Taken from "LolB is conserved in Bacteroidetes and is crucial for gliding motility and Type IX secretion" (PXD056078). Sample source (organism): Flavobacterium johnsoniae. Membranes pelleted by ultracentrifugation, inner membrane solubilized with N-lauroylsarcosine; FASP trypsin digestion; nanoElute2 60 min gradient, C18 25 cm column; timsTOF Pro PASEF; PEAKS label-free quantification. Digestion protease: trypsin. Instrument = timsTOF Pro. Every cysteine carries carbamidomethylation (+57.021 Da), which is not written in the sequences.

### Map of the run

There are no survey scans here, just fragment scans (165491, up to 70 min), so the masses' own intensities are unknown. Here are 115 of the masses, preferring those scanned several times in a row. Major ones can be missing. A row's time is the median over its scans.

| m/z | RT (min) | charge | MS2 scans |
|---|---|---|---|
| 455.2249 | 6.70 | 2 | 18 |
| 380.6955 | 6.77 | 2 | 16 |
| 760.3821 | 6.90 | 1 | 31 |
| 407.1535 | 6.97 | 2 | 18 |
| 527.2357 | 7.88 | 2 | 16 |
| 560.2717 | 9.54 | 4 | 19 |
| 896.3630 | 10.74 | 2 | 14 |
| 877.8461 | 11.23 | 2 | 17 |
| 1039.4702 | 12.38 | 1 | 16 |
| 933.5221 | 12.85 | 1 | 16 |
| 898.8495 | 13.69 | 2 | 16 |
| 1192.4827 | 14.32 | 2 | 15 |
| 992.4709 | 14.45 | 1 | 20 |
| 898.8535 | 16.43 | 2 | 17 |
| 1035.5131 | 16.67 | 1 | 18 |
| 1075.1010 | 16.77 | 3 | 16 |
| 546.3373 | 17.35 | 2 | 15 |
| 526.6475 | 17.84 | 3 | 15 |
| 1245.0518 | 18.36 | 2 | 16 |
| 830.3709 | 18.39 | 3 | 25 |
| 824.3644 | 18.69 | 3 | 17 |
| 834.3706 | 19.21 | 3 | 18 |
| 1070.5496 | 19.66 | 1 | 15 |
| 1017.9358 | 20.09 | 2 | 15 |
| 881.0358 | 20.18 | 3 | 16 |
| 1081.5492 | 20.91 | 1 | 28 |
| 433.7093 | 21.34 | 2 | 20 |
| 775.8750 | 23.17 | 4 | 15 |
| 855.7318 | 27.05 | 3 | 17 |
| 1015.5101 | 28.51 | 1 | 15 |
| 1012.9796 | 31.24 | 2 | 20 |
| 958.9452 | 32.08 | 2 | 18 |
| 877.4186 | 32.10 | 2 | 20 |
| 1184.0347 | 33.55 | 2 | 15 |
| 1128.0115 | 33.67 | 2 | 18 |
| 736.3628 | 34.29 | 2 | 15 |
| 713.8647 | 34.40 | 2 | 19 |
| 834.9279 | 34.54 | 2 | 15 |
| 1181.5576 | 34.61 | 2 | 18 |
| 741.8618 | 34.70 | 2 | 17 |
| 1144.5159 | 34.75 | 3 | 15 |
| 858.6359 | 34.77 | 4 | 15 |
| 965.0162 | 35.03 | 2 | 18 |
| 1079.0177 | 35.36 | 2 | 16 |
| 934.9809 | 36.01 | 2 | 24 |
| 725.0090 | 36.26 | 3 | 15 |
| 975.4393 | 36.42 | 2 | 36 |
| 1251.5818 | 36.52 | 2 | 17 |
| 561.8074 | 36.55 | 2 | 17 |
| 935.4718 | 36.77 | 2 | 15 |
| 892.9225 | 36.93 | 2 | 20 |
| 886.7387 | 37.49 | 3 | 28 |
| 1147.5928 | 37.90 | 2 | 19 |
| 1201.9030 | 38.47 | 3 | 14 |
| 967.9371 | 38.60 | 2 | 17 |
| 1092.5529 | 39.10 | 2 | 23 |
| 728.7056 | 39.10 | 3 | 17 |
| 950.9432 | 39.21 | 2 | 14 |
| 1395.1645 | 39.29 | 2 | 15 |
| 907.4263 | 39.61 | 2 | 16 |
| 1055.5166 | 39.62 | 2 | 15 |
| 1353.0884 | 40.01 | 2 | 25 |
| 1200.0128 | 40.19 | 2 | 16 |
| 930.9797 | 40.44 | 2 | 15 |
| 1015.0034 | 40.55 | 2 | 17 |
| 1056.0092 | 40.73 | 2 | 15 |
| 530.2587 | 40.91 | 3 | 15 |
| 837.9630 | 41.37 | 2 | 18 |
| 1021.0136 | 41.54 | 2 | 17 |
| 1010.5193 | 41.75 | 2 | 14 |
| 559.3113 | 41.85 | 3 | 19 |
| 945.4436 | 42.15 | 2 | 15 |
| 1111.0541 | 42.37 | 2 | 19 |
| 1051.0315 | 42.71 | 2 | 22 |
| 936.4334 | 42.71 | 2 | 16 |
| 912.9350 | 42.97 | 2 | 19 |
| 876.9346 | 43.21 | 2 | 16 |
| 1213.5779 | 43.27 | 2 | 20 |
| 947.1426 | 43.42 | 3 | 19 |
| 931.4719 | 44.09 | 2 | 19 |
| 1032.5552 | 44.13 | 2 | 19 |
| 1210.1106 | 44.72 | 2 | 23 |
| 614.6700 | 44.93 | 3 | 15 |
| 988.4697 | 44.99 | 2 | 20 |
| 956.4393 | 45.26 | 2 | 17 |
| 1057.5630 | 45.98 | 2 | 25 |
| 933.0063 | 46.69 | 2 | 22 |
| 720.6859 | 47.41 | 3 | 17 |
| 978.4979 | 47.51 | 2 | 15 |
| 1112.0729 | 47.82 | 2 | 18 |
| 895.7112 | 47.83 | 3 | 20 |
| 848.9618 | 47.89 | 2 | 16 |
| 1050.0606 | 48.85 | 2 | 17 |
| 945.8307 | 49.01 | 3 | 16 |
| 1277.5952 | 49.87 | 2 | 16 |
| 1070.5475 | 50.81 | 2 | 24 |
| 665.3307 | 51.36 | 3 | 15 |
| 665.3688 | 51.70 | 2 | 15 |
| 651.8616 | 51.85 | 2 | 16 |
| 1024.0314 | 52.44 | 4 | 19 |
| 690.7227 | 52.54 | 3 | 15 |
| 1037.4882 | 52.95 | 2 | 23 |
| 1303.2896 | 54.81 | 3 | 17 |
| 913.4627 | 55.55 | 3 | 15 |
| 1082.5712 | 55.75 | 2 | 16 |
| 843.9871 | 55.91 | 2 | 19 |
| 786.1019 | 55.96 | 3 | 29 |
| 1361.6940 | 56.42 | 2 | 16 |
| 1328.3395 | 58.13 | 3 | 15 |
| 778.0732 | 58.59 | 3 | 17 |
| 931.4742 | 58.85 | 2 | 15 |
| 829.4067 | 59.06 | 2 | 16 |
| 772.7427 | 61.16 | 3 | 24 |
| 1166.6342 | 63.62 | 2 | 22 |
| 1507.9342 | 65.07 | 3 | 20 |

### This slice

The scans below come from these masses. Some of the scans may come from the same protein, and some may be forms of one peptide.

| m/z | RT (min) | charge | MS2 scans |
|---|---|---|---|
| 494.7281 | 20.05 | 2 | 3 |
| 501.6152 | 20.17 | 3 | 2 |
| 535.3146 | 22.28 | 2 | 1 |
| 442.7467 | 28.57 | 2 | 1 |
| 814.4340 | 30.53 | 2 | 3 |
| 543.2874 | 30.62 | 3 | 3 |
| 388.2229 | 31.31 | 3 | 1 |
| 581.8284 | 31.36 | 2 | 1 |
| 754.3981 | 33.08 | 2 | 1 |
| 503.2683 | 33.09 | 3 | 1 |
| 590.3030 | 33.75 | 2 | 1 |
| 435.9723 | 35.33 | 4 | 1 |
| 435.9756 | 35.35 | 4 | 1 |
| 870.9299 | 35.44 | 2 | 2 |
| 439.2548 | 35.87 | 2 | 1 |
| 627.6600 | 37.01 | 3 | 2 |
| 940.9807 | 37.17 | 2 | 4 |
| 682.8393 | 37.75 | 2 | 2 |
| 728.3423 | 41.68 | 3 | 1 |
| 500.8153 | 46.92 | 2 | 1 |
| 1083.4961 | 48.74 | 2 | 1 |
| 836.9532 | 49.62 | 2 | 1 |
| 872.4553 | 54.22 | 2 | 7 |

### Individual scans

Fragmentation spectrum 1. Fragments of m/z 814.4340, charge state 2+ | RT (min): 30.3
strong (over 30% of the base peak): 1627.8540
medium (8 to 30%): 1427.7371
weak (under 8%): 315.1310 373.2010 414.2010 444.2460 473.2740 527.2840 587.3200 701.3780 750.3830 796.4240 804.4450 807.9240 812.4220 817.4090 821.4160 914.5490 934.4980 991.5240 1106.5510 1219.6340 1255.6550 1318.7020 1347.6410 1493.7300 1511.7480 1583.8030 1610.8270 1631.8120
Explained peaks: 444.2460: y4, 701.3780: y6, 1427.7371: y13, 1255.6550: b12, 1627.8540: p
Sequences that fit:
1. TVGDLNDVIEKAPEK 0.90
Source protein: Permease YjgP/YjgQ family protein (Fjoh_0044, A5FNY9)

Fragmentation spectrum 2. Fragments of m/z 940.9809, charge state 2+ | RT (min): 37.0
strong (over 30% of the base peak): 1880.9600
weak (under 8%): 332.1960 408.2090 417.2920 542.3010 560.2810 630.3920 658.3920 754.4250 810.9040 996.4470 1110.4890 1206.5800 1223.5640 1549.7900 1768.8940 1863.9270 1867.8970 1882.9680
Explained peaks: 408.2090: y4, 996.4470: y9, 1110.4890: y10, 1223.5640: y11, 810.9040: y15++, 332.1960: b3, 658.3920: b6, 542.3010: b5-NH3, 630.3920: a6, 1880.9600: p
Sequences that fit:
1. LFALNVINEDKSESSSK 0.90
Source protein: Kef-type K+ transport system, membrane component KefB (SAMN05444388_11675, A0A1M5VAH9)

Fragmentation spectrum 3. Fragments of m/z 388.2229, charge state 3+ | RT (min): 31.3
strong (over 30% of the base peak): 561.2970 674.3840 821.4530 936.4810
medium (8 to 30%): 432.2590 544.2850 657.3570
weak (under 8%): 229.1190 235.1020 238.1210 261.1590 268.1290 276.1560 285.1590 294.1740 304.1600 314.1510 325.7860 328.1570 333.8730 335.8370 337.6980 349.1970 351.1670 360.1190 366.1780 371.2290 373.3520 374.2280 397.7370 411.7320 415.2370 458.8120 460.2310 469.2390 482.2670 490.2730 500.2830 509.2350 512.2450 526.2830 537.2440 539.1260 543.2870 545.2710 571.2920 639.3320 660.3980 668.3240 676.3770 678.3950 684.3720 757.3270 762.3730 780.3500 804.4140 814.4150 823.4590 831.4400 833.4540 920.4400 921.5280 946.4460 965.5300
Explained peaks: 304.1600: y2, 432.2590: y3, 561.2970: y4, 674.3840: y5, 337.6980: y5++, 821.4530: y6, 936.4810: y7, 415.2370: y3-NH3, 543.2870: y4-H2O, 657.3570: y5-NH3, 804.4140: y6-NH3, 460.2310: y7-NH3++, 229.1190: int ID, 261.1590: int FI, 371.2290: int IEK
Sequences that fit:
1. LIDFIEKER 0.99
Source protein: Permease YjgP/YjgQ family protein (Fjoh_0044, A5FNY9)

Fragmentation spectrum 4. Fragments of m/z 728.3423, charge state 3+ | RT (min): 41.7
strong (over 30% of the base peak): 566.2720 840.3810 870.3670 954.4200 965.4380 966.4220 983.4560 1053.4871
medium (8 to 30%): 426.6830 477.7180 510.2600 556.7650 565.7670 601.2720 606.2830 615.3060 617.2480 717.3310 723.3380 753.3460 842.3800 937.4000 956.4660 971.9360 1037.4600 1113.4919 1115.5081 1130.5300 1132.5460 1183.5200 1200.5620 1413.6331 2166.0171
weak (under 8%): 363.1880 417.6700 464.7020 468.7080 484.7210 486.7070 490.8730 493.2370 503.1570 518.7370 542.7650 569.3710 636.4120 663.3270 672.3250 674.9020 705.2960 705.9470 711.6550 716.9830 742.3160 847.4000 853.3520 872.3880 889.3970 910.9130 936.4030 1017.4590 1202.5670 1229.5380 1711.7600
Explained peaks: 363.1880: y3, 606.2830: y5, 753.3460: y6, 840.3810: y7, 954.4200: y8, 477.7180: y8++, 1053.4871: y9, 1200.5620: y10, 870.3670: b7, 983.4560: b8, 1130.5300: b9, 565.7670: b9++, 615.3060: b10++, 672.3250: b11++, 910.9130: b15++, 936.4030: y8-H2O, 937.4000: y8-NH3, 468.7080: y8-H2O++, 518.7370: y9-NH3++, 1183.5200: y10-NH3, 705.2960: b6-H2O, 853.3520: b7-NH3, 426.6830: b7-H2O++, 965.4380: b8-H2O, 966.4220: b8-NH3, 1113.4919: b9-NH3, 556.7650: b9-H2O++, 663.3270: b11-H2O++, 1413.6331: b12-NH3, 842.3800: a7
Sequences that fit:
1. QINDHDFIFVNSFNEESK 0.90
Source protein: Permease YjgP/YjgQ family protein (Fjoh_0044, A5FNY9)

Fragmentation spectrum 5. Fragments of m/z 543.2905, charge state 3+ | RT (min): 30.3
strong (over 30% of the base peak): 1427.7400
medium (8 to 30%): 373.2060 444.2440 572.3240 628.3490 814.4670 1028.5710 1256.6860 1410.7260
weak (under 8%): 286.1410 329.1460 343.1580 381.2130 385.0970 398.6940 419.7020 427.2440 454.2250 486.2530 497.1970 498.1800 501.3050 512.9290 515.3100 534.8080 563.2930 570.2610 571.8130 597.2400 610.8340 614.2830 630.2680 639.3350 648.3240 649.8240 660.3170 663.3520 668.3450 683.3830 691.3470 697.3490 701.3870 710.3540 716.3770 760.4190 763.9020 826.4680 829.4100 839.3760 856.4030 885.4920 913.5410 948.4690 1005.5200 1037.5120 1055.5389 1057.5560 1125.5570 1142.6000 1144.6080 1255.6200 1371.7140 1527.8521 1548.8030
Same neutral mass as scan 1, in a different charge state and at about the same time. Recurring here: scan 1's y4, y6 and y13.
Explained peaks: 373.2060: y3, 444.2440: y4, 701.3870: y6, 814.4670: y7, 913.5410: y8, 1028.5710: y9, 1142.6000: y10, 571.8130: y10++, 628.3490: y11++, 1427.7400: y13, 763.9020: y14++, 486.2530: b5, 683.3830: y6-H2O, 1125.5570: y10-NH3, 563.2930: y10-NH3++, 1410.7260: y13-NH3, 668.3450: b13-NH3++, 286.1410: int GDL, 329.1460: int NDV
Sequences that fit:
1. TVGDLNDVIEKAPEK 0.99
Source protein: Permease YjgP/YjgQ family protein (Fjoh_0044, A5FNY9)

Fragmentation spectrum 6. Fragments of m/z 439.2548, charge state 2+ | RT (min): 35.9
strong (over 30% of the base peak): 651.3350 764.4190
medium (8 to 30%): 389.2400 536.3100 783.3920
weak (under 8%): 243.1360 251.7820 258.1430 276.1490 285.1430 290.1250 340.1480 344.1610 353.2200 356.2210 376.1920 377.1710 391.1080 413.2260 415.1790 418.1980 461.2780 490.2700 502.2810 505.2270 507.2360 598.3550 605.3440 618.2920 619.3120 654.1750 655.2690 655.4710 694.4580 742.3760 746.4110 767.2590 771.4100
Against scan 3, this peptide measures about 285.15 Da lighter. Moved by the same mass: that scan's y5 to 389.2400 (y3 here), y6 to 536.3100 (y4 here), y7 to 651.3350 (y5 here).
Explained peaks: 389.2400: y3, 536.3100: y4, 651.3350: y5, 764.4190: y6, 258.1430: y2-H2O, 746.4110: y6-H2O, 243.1360: int IE, 505.2270: int DFIE
Sequences that fit:
1. LIDFIEK 0.98
Source protein: Permease YjgP/YjgQ family protein (Fjoh_0044, A5FNY9)

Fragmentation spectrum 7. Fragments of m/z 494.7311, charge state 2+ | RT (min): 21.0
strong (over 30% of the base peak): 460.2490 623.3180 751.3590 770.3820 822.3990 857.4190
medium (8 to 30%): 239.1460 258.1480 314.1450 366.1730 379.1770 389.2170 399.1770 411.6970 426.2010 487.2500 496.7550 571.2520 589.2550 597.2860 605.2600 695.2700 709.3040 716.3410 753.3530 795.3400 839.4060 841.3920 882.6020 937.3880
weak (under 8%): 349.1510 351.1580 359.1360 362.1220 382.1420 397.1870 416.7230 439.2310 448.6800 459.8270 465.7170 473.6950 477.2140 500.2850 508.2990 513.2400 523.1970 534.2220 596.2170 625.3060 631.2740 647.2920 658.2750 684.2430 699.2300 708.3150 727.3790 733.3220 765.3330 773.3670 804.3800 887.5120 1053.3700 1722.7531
Explained peaks: 389.2170: y3, 460.2490: y4, 623.3180: y5, 770.3820: y6, 857.4190: y7, 258.1480: y2-NH3, 753.3530: y6-NH3, 839.4060: y7-H2O, 314.1450: int ANQ, 349.1510: int YAN, 477.2140: int YANQ
Sequences that fit:
1. MSFYANQK 0.99
Source protein: Kef-type K+ transport system, membrane component KefB (SAMN05444388_11675, A0A1M5VAH9)

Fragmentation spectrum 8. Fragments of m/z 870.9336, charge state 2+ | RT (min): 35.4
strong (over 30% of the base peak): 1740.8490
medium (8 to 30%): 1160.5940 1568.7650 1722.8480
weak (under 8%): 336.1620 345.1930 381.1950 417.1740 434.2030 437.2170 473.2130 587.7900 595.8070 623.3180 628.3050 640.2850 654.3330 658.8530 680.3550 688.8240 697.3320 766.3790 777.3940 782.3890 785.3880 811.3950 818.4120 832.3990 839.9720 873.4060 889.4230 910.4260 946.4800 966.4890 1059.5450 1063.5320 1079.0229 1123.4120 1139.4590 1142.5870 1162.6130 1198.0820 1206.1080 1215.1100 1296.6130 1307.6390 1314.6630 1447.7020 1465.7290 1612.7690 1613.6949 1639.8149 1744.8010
Explained peaks: 680.3550: y5, 946.4800: y7, 1059.5450: y8, 1160.5940: y9, 1307.6390: y10, 654.3330: y10++, 1568.7650: y12, 1639.8149: y13, 434.2030: b4, 1465.7290: b12, 1142.5870: y9-H2O, 811.3950: y13-H2O++, 417.1740: b4-NH3, 777.3940: b7-H2O, 1447.7020: b12-H2O, 1740.8490: p
Sequences that fit:
1. TAFNFTLEHFEKEK 0.99
Source protein: Permease YjgP/YjgQ family protein (Fjoh_0044, A5FNY9)

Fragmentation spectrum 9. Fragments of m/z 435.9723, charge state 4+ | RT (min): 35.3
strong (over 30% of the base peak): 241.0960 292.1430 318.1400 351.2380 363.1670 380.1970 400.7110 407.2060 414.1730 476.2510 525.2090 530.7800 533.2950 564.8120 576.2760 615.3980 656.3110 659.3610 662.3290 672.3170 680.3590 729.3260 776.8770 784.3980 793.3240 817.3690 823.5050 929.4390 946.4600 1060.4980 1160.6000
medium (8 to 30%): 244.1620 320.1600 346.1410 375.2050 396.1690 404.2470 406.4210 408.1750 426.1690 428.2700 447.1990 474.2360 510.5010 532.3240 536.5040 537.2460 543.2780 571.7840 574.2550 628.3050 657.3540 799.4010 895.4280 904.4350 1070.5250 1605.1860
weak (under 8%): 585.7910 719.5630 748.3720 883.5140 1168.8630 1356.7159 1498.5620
Same neutral mass as scan 8, at another charge and at about the same time. The peaks in common include that scan's y5, y7 and y9.
Explained peaks: 404.2470: y3, 533.2950: y4, 680.3590: y5, 946.4600: y7, 1160.6000: y9, 320.1600: b3, 799.4010: y6-H2O, 929.4390: y7-NH3, 363.1670: int NFT, 396.1690: int EHF-H2O, 414.1730: int EHF, 476.2510: int NFTL
Sequences that fit:
1. TAFNFTLEHFEKEK 0.90
Source protein: Permease YjgP/YjgQ family protein (Fjoh_0044, A5FNY9)

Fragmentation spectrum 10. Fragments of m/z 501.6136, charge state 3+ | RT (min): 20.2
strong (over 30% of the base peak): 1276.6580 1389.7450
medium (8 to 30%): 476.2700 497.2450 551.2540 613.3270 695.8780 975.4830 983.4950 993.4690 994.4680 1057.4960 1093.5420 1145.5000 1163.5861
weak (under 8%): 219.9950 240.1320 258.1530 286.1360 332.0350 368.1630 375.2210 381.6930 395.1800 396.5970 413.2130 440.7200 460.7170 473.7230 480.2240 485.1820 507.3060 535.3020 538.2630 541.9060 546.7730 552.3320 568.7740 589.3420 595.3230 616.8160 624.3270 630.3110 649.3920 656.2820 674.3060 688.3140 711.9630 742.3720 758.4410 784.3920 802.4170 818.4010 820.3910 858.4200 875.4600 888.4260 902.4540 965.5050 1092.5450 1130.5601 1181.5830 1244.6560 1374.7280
Explained peaks: 375.2210: y3, 476.2700: y4, 613.3270: y5, 742.3720: y6, 993.4690: y8, 497.2450: y8++, 1092.5450: y9, 546.7730: y9++, 1163.5861: y10, 1276.6580: y11, 1389.7450: y12, 595.3230: y5-H2O, 538.2630: y9-NH3++, 630.3110: y11-NH3++
Sequences that fit:
1. ILLAVNHEHTVEK 0.99
Source protein: Kef-type K+ transport system, membrane component KefB (SAMN05444388_11675, A0A1M5VAH9)

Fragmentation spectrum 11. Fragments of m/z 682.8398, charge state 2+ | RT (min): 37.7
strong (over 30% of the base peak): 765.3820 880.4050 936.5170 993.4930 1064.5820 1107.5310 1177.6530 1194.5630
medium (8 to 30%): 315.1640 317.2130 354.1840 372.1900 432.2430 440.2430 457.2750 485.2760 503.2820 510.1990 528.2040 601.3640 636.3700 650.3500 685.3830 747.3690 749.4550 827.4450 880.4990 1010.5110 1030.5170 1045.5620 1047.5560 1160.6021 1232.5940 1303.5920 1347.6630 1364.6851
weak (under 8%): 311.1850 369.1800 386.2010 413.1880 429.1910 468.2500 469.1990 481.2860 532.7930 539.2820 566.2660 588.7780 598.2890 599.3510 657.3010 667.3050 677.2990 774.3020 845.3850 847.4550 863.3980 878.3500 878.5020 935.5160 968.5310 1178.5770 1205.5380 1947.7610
Explained peaks: 317.2130: y3, 432.2430: y4, 503.2820: y5, 650.3500: y6, 765.3820: y7, 880.4050: y8, 993.4930: y9, 1107.5310: y10, 1194.5630: y11, 372.1900: b4, 485.2760: b5, 747.3690: y7-H2O, 588.7780: y11-H2O++, 354.1840: b4-H2O, 468.2500: b5-NH3, 457.2750: a5, 315.1640: int SNL
Sequences that fit:
1. AVSNLDDFADIGK 0.99
Source protein: Kef-type K+ transport system, membrane component KefB (SAMN05444388_11675, A0A1M5VAH9)
Another precursor seems to contribute: SVIQGEIGVYGIK (2+, m/z 681.89): 636.3700: y6, 749.4550: y7, 878.5020: y8, 935.5160: y9

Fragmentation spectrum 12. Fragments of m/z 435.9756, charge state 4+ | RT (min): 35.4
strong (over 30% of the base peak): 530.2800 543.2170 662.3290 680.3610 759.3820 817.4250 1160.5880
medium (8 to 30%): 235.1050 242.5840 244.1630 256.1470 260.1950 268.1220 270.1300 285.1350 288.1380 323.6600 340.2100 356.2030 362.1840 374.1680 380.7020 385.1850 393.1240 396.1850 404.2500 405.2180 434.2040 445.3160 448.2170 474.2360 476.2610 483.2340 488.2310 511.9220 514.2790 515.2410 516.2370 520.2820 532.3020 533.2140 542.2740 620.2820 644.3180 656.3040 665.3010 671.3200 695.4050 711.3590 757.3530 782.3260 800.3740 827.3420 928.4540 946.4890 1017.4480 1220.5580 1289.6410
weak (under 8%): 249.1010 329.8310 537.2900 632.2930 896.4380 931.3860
Same precursor as scan 9 and at about the same time. The peaks in common include scan 9's y3, y5 and y9.
Explained peaks: 404.2500: y3, 680.3610: y5, 817.4250: y6, 530.2800: y8++, 1160.5880: y9, 711.3590: y11++, 434.2040: b4, 928.4540: y7-H2O, 1289.6410: y10-H2O, 665.3010: b6-NH3, 542.2740: int HFEK, 543.2170: int EHFE
Sequences that fit:
1. TAFNFTLEHFEKEK 0.90
Source protein: Permease YjgP/YjgQ family protein (Fjoh_0044, A5FNY9)

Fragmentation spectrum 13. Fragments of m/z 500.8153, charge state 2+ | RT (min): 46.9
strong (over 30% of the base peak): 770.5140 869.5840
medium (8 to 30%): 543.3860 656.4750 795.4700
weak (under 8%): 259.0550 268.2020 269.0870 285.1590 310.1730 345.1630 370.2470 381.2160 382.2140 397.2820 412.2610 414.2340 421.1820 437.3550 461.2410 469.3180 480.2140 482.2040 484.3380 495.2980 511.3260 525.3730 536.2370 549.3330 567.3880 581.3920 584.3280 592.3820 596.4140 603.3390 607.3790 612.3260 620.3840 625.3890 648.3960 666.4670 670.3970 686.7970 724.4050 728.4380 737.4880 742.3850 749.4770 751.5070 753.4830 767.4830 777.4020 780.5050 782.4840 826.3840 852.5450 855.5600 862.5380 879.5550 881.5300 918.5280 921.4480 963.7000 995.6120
Explained peaks: 543.3860: y5, 656.4750: y6, 770.5140: y7, 869.5840: y8, 345.1630: b3, 753.4830: y7-NH3, 852.5450: y8-NH3, 724.4050: b7-NH3, 285.1590: int NLG, 397.2820: int LGLL
Sequences that fit:
1. MVNLGLLIK 0.99
Source protein: Kef-type K+ transport system, membrane component KefB (SAMN05444388_11675, A0A1M5VAH9)

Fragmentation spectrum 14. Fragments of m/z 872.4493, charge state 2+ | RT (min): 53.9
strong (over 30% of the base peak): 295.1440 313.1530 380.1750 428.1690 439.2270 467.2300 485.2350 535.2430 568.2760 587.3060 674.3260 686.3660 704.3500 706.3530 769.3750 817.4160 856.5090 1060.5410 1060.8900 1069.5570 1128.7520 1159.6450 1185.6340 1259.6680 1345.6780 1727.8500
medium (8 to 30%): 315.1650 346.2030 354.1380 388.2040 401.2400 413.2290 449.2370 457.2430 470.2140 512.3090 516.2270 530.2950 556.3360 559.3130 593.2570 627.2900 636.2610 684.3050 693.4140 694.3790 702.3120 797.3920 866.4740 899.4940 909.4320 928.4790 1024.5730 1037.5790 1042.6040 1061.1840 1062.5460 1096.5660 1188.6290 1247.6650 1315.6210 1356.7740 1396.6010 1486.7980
Explained peaks: 704.3500: y6, 817.4160: y7, 1259.6680: y11, 1486.7980: y13, 485.2350: b4, 516.2270: y4-H2O, 457.2430: y8-NH3++, 354.1380: b3-H2O, 467.2300: b4-H2O, 568.2760: b5-H2O
Sequences that fit:
1. EQNITDLIIGLEEEK 0.90
Source protein: Kef-type K+ transport system, membrane component KefB (SAMN05444388_11675, A0A1M5VAH9)

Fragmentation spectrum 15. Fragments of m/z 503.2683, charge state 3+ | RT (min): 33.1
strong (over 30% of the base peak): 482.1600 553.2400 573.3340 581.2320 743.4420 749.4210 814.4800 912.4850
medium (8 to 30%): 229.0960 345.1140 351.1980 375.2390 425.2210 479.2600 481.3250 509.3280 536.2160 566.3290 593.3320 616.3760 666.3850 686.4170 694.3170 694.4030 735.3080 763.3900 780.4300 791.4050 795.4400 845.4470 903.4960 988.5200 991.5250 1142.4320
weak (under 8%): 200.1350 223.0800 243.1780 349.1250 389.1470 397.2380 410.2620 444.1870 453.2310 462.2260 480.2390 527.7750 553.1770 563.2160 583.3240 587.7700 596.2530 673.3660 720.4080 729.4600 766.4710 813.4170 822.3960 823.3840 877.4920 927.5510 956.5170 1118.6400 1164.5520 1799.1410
Explained peaks: 573.3340: y5, 686.4170: y6, 743.4420: y7, 814.4800: y8, 927.5510: y9, 482.1600: b4, 581.2320: b5, 694.3170: b6, 349.1250: b3-H2O, 563.2160: b5-H2O, 553.2400: a5
Sequences that fit:
1. HDNDVIAGINNVVK 0.90
Source protein: Kef-type K+ transport system, membrane component KefB (SAMN05444388_11675, A0A1M5VAH9)

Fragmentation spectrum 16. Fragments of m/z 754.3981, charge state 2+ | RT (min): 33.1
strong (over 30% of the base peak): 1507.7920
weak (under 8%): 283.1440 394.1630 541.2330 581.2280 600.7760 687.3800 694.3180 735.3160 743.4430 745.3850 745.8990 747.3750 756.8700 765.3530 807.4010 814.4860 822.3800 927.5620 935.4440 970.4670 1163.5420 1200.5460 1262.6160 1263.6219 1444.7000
Same neutral mass as scan 15, at another charge and at about the same time. The peaks in common include scan 15's b5, b6, y7, y8 and y9.
Explained peaks: 743.4430: y7, 814.4860: y8, 927.5620: y9, 581.2280: b5, 694.3180: b6, 765.3530: b7, 822.3800: b8, 935.4440: b9, 1163.5420: b11, 1262.6160: b12, 745.3850: p-H2O++, 1507.7920: p
Sequences that fit:
1. HDNDVIAGINNVVK 0.99
Source protein: Kef-type K+ transport system, membrane component KefB (SAMN05444388_11675, A0A1M5VAH9)

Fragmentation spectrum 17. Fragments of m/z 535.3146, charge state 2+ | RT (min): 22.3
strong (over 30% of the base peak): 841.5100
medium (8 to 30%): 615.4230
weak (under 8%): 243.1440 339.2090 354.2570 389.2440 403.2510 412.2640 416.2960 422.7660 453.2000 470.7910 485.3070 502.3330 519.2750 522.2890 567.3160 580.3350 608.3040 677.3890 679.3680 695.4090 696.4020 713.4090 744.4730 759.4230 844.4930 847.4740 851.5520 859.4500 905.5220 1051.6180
Explained peaks: 389.2440: y3, 502.3330: y4, 615.4230: y5, 744.4730: y6, 841.5100: y7, 470.7910: y8++, 485.3070: y4-NH3, 905.5220: b8-H2O, 243.1440: int NK, 695.4090: int PEILNK
Sequences that fit:
1. EVPEILNKK 0.99
Source protein: Kef-type K+ transport system, membrane component KefB (SAMN05444388_11675, A0A1M5VAH9)

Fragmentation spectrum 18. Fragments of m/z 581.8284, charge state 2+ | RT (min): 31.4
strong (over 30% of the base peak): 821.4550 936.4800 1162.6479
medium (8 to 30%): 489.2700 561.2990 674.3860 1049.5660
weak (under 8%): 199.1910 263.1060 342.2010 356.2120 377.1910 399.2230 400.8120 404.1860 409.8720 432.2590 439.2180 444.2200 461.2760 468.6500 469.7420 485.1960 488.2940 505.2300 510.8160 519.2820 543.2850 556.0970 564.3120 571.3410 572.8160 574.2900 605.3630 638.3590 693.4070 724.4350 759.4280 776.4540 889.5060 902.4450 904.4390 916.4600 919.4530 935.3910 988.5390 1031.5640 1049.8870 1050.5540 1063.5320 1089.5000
Same neutral mass as scan 3, at another charge and at about the same time. The peaks in common include that scan's y3, y4, y5, y6 and y7.
Explained peaks: 432.2590: y3, 561.2990: y4, 674.3860: y5, 821.4550: y6, 936.4800: y7, 1049.5660: y8, 342.2010: b3, 489.2700: b4, 988.5390: b8, 543.2850: y4-H2O, 919.4530: y7-NH3, 1031.5640: y8-H2O, 461.2760: a4, 1162.6479: p, 263.1060: int DF, 505.2300: int DFIE
Sequences that fit:
1. LIDFIEKER 0.99
Source protein: Permease YjgP/YjgQ family protein (Fjoh_0044, A5FNY9)

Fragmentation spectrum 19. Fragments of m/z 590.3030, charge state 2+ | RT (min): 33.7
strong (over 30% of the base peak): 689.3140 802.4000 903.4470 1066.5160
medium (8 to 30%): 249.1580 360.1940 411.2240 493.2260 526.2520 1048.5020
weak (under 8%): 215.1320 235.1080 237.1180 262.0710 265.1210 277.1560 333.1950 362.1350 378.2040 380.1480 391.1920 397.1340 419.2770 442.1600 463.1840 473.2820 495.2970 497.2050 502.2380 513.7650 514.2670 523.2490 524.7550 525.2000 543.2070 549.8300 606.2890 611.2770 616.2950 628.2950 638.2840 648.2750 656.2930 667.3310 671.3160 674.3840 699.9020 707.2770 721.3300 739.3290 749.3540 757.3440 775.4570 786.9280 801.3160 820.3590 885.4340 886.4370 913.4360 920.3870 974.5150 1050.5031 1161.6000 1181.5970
Explained peaks: 411.2240: y3, 526.2520: y4, 689.3140: y5, 802.4000: y6, 903.4470: y7, 1066.5160: y8, 277.1560: b2, 378.2040: b3, 885.4340: y7-H2O, 1048.5020: y8-H2O, 524.7550: y8-H2O++, 360.1940: b3-H2O, 473.2820: b4-H2O, 249.1580: a2, 265.1210: int YT, 362.1350: int DYT-H2O, 380.1480: int DYT, 442.1600: int YDY, 543.2070: int YDYT
Sequences that fit:
1. IYTLYDYTK 0.99
Source protein: Permease YjgP/YjgQ family protein (Fjoh_0044, A5FNY9)

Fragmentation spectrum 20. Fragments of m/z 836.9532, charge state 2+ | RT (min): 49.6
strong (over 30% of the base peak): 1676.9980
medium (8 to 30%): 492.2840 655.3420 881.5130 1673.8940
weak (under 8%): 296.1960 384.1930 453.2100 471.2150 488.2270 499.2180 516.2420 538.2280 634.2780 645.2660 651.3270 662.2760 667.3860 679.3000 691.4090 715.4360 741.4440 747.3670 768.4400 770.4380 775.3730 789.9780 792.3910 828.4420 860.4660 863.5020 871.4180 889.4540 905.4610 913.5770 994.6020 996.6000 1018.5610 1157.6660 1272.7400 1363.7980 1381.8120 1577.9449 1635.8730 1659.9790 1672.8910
Explained peaks: 492.2840: y4, 655.3420: y5, 768.4400: y6, 881.5130: y7, 994.6020: y8, 1157.6660: y9, 516.2420: b5, 679.3000: b6, 792.3910: b7, 1018.5610: b9, 863.5020: y7-H2O, 384.1930: b4-H2O, 499.2180: b5-NH3, 662.2760: b6-NH3, 775.3730: b7-NH3, 828.4420: p-NH3++, 1672.8910: p, 1673.8940: p isotope
Sequences that fit:
1. LSSNNYILIYPFTK 0.90
Source protein: Kef-type K+ transport system, membrane component KefB (SAMN05444388_11675, A0A1M5VAH9)

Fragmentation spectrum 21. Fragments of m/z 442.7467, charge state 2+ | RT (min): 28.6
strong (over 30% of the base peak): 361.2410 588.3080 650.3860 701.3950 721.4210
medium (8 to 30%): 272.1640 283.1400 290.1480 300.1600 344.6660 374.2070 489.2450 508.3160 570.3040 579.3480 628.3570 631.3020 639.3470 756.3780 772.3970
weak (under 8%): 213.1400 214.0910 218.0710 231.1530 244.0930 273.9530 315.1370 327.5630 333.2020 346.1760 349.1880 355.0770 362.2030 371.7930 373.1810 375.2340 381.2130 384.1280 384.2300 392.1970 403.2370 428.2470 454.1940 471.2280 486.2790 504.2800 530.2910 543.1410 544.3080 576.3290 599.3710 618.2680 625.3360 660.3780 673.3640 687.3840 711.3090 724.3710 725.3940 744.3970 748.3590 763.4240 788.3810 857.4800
Explained peaks: 361.2410: y3, 508.3160: y4, 579.3480: y5, 650.3860: y6, 721.4210: y7, 290.1480: int AAF, 362.2030: int FLT
Sequences that fit:
1. YAAAFLTK 0.99
Source protein: Kef-type K+ transport system, membrane component KefB (SAMN05444388_11675, A0A1M5VAH9)

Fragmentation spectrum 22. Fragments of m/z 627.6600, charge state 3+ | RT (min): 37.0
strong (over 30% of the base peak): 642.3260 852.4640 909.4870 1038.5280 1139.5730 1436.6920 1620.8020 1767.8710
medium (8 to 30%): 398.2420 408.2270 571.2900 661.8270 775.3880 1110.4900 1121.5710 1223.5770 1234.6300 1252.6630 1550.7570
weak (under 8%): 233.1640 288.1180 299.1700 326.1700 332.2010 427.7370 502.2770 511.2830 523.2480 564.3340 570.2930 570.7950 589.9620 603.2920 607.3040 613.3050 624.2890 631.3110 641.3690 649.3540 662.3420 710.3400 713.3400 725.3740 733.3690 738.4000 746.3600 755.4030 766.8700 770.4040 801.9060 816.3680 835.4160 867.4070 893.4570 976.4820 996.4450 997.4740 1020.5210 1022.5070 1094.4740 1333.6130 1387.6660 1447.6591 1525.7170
Same neutral mass as scan 2, at another charge and at about the same time. Shared peaks include scan 2's b3, y9, y10 and y11.
Explained peaks: 624.2890: y6, 867.4070: y8, 996.4450: y9, 1110.4900: y10, 1223.5770: y11, 661.8270: y12++, 1436.6920: y13, 775.3880: y14++, 1620.8020: y15, 1767.8710: y16, 589.9620: y16+++, 332.2010: b3, 603.2920: y11-H2O++, 710.3400: y13-NH3++, 766.8700: y14-NH3++, 801.9060: y15-H2O++, 641.3690: b6-NH3, 233.1640: a2, 299.1700: int ALN, 398.2420: int ALNV
Sequences that fit:
1. LFALNVINEDKSESSSK 0.99
Source protein: Kef-type K+ transport system, membrane component KefB (SAMN05444388_11675, A0A1M5VAH9)
Another precursor seems to contribute: ITEGPIAYFNK (2+, m/z 626.83): 408.2270: y3, 571.2900: y4, 642.3260: y5, 852.4640: y7, 909.4870: y8, 1038.5280: y9, 1139.5730: y10

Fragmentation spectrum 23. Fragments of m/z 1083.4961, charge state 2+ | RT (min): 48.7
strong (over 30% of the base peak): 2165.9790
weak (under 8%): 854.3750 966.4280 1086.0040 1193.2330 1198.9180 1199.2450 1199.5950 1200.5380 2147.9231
Explained peaks: 1200.5380: y10, 966.4280: b8, 2165.9790: p
Sequences that fit:
1. (pyro)-QINDHDFIFVNSFNEESK 0.60
Source protein: Permease YjgP/YjgQ family protein (Fjoh_0044, A5FNY9), if the peptide is right

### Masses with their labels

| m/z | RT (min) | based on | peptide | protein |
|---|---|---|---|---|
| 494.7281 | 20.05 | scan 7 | MSFYANQK | Kef-type K+ transport system, membrane component KefB (A0A1M5VAH9) |
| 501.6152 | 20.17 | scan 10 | ILLAVNHEHTVEK | Kef-type K+ transport system, membrane component KefB (A0A1M5VAH9) |
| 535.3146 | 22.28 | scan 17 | EVPEILNKK | Kef-type K+ transport system, membrane component KefB (A0A1M5VAH9) |
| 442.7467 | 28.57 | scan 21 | YAAAFLTK | Kef-type K+ transport system, membrane component KefB (A0A1M5VAH9) |
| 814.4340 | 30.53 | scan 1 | TVGDLNDVIEKAPEK | Permease YjgP/YjgQ family protein (A5FNY9) |
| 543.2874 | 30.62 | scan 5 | TVGDLNDVIEKAPEK | Permease YjgP/YjgQ family protein (A5FNY9) |
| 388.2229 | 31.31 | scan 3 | LIDFIEKER | Permease YjgP/YjgQ family protein (A5FNY9) |
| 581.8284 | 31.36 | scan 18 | LIDFIEKER | Permease YjgP/YjgQ family protein (A5FNY9) |
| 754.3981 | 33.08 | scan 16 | HDNDVIAGINNVVK | Kef-type K+ transport system, membrane component KefB (A0A1M5VAH9) |
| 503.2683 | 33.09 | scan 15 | HDNDVIAGINNVVK | Kef-type K+ transport system, membrane component KefB (A0A1M5VAH9) |
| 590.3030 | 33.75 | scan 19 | IYTLYDYTK | Permease YjgP/YjgQ family protein (A5FNY9) |
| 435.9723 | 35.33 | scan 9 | TAFNFTLEHFEKEK | Permease YjgP/YjgQ family protein (A5FNY9) |
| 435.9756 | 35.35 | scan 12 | TAFNFTLEHFEKEK | Permease YjgP/YjgQ family protein (A5FNY9) |
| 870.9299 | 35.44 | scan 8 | TAFNFTLEHFEKEK | Permease YjgP/YjgQ family protein (A5FNY9) |
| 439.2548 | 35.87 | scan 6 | LIDFIEK | Permease YjgP/YjgQ family protein (A5FNY9) |
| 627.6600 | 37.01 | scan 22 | LFALNVINEDKSESSSK | Kef-type K+ transport system, membrane component KefB (A0A1M5VAH9) |
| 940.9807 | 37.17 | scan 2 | LFALNVINEDKSESSSK | Kef-type K+ transport system, membrane component KefB (A0A1M5VAH9) |
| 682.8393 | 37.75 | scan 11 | AVSNLDDFADIGK | Kef-type K+ transport system, membrane component KefB (A0A1M5VAH9) |
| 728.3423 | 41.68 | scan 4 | QINDHDFIFVNSFNEESK | Permease YjgP/YjgQ family protein (A5FNY9) |
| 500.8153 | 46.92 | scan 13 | MVNLGLLIK | Kef-type K+ transport system, membrane component KefB (A0A1M5VAH9) |
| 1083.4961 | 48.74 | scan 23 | (pyro)-QINDHDFIFVNSFNEESK (uncertain) | Permease YjgP/YjgQ family protein (A5FNY9), if the peptide is right |
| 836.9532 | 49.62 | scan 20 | LSSNNYILIYPFTK | Kef-type K+ transport system, membrane component KefB (A0A1M5VAH9) |
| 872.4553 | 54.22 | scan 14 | EQNITDLIIGLEEEK | Kef-type K+ transport system, membrane component KefB (A0A1M5VAH9) |

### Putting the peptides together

- Scans 1, 3, 4, 5, 6, 8, 9, 12, 18 and 19: 6 peptides of Permease YjgP/YjgQ family protein (Fjoh_0044, A5FNY9). These scans cover residues 156-187, 205-213, 215-229 and 255-263 of its 362 residues. Scan 23 may belong here too.
- Scans 2, 7, 10, 11, 13, 14, 15, 16, 17, 20, 21 and 22: 10 peptides of Kef-type K+ transport system, membrane component KefB (SAMN05444388_11675, A0A1M5VAH9). These scans cover residues 318-325, 422-443, 451-467, 493-521, 590-597, 655-677 and 687-699 of its 706 residues.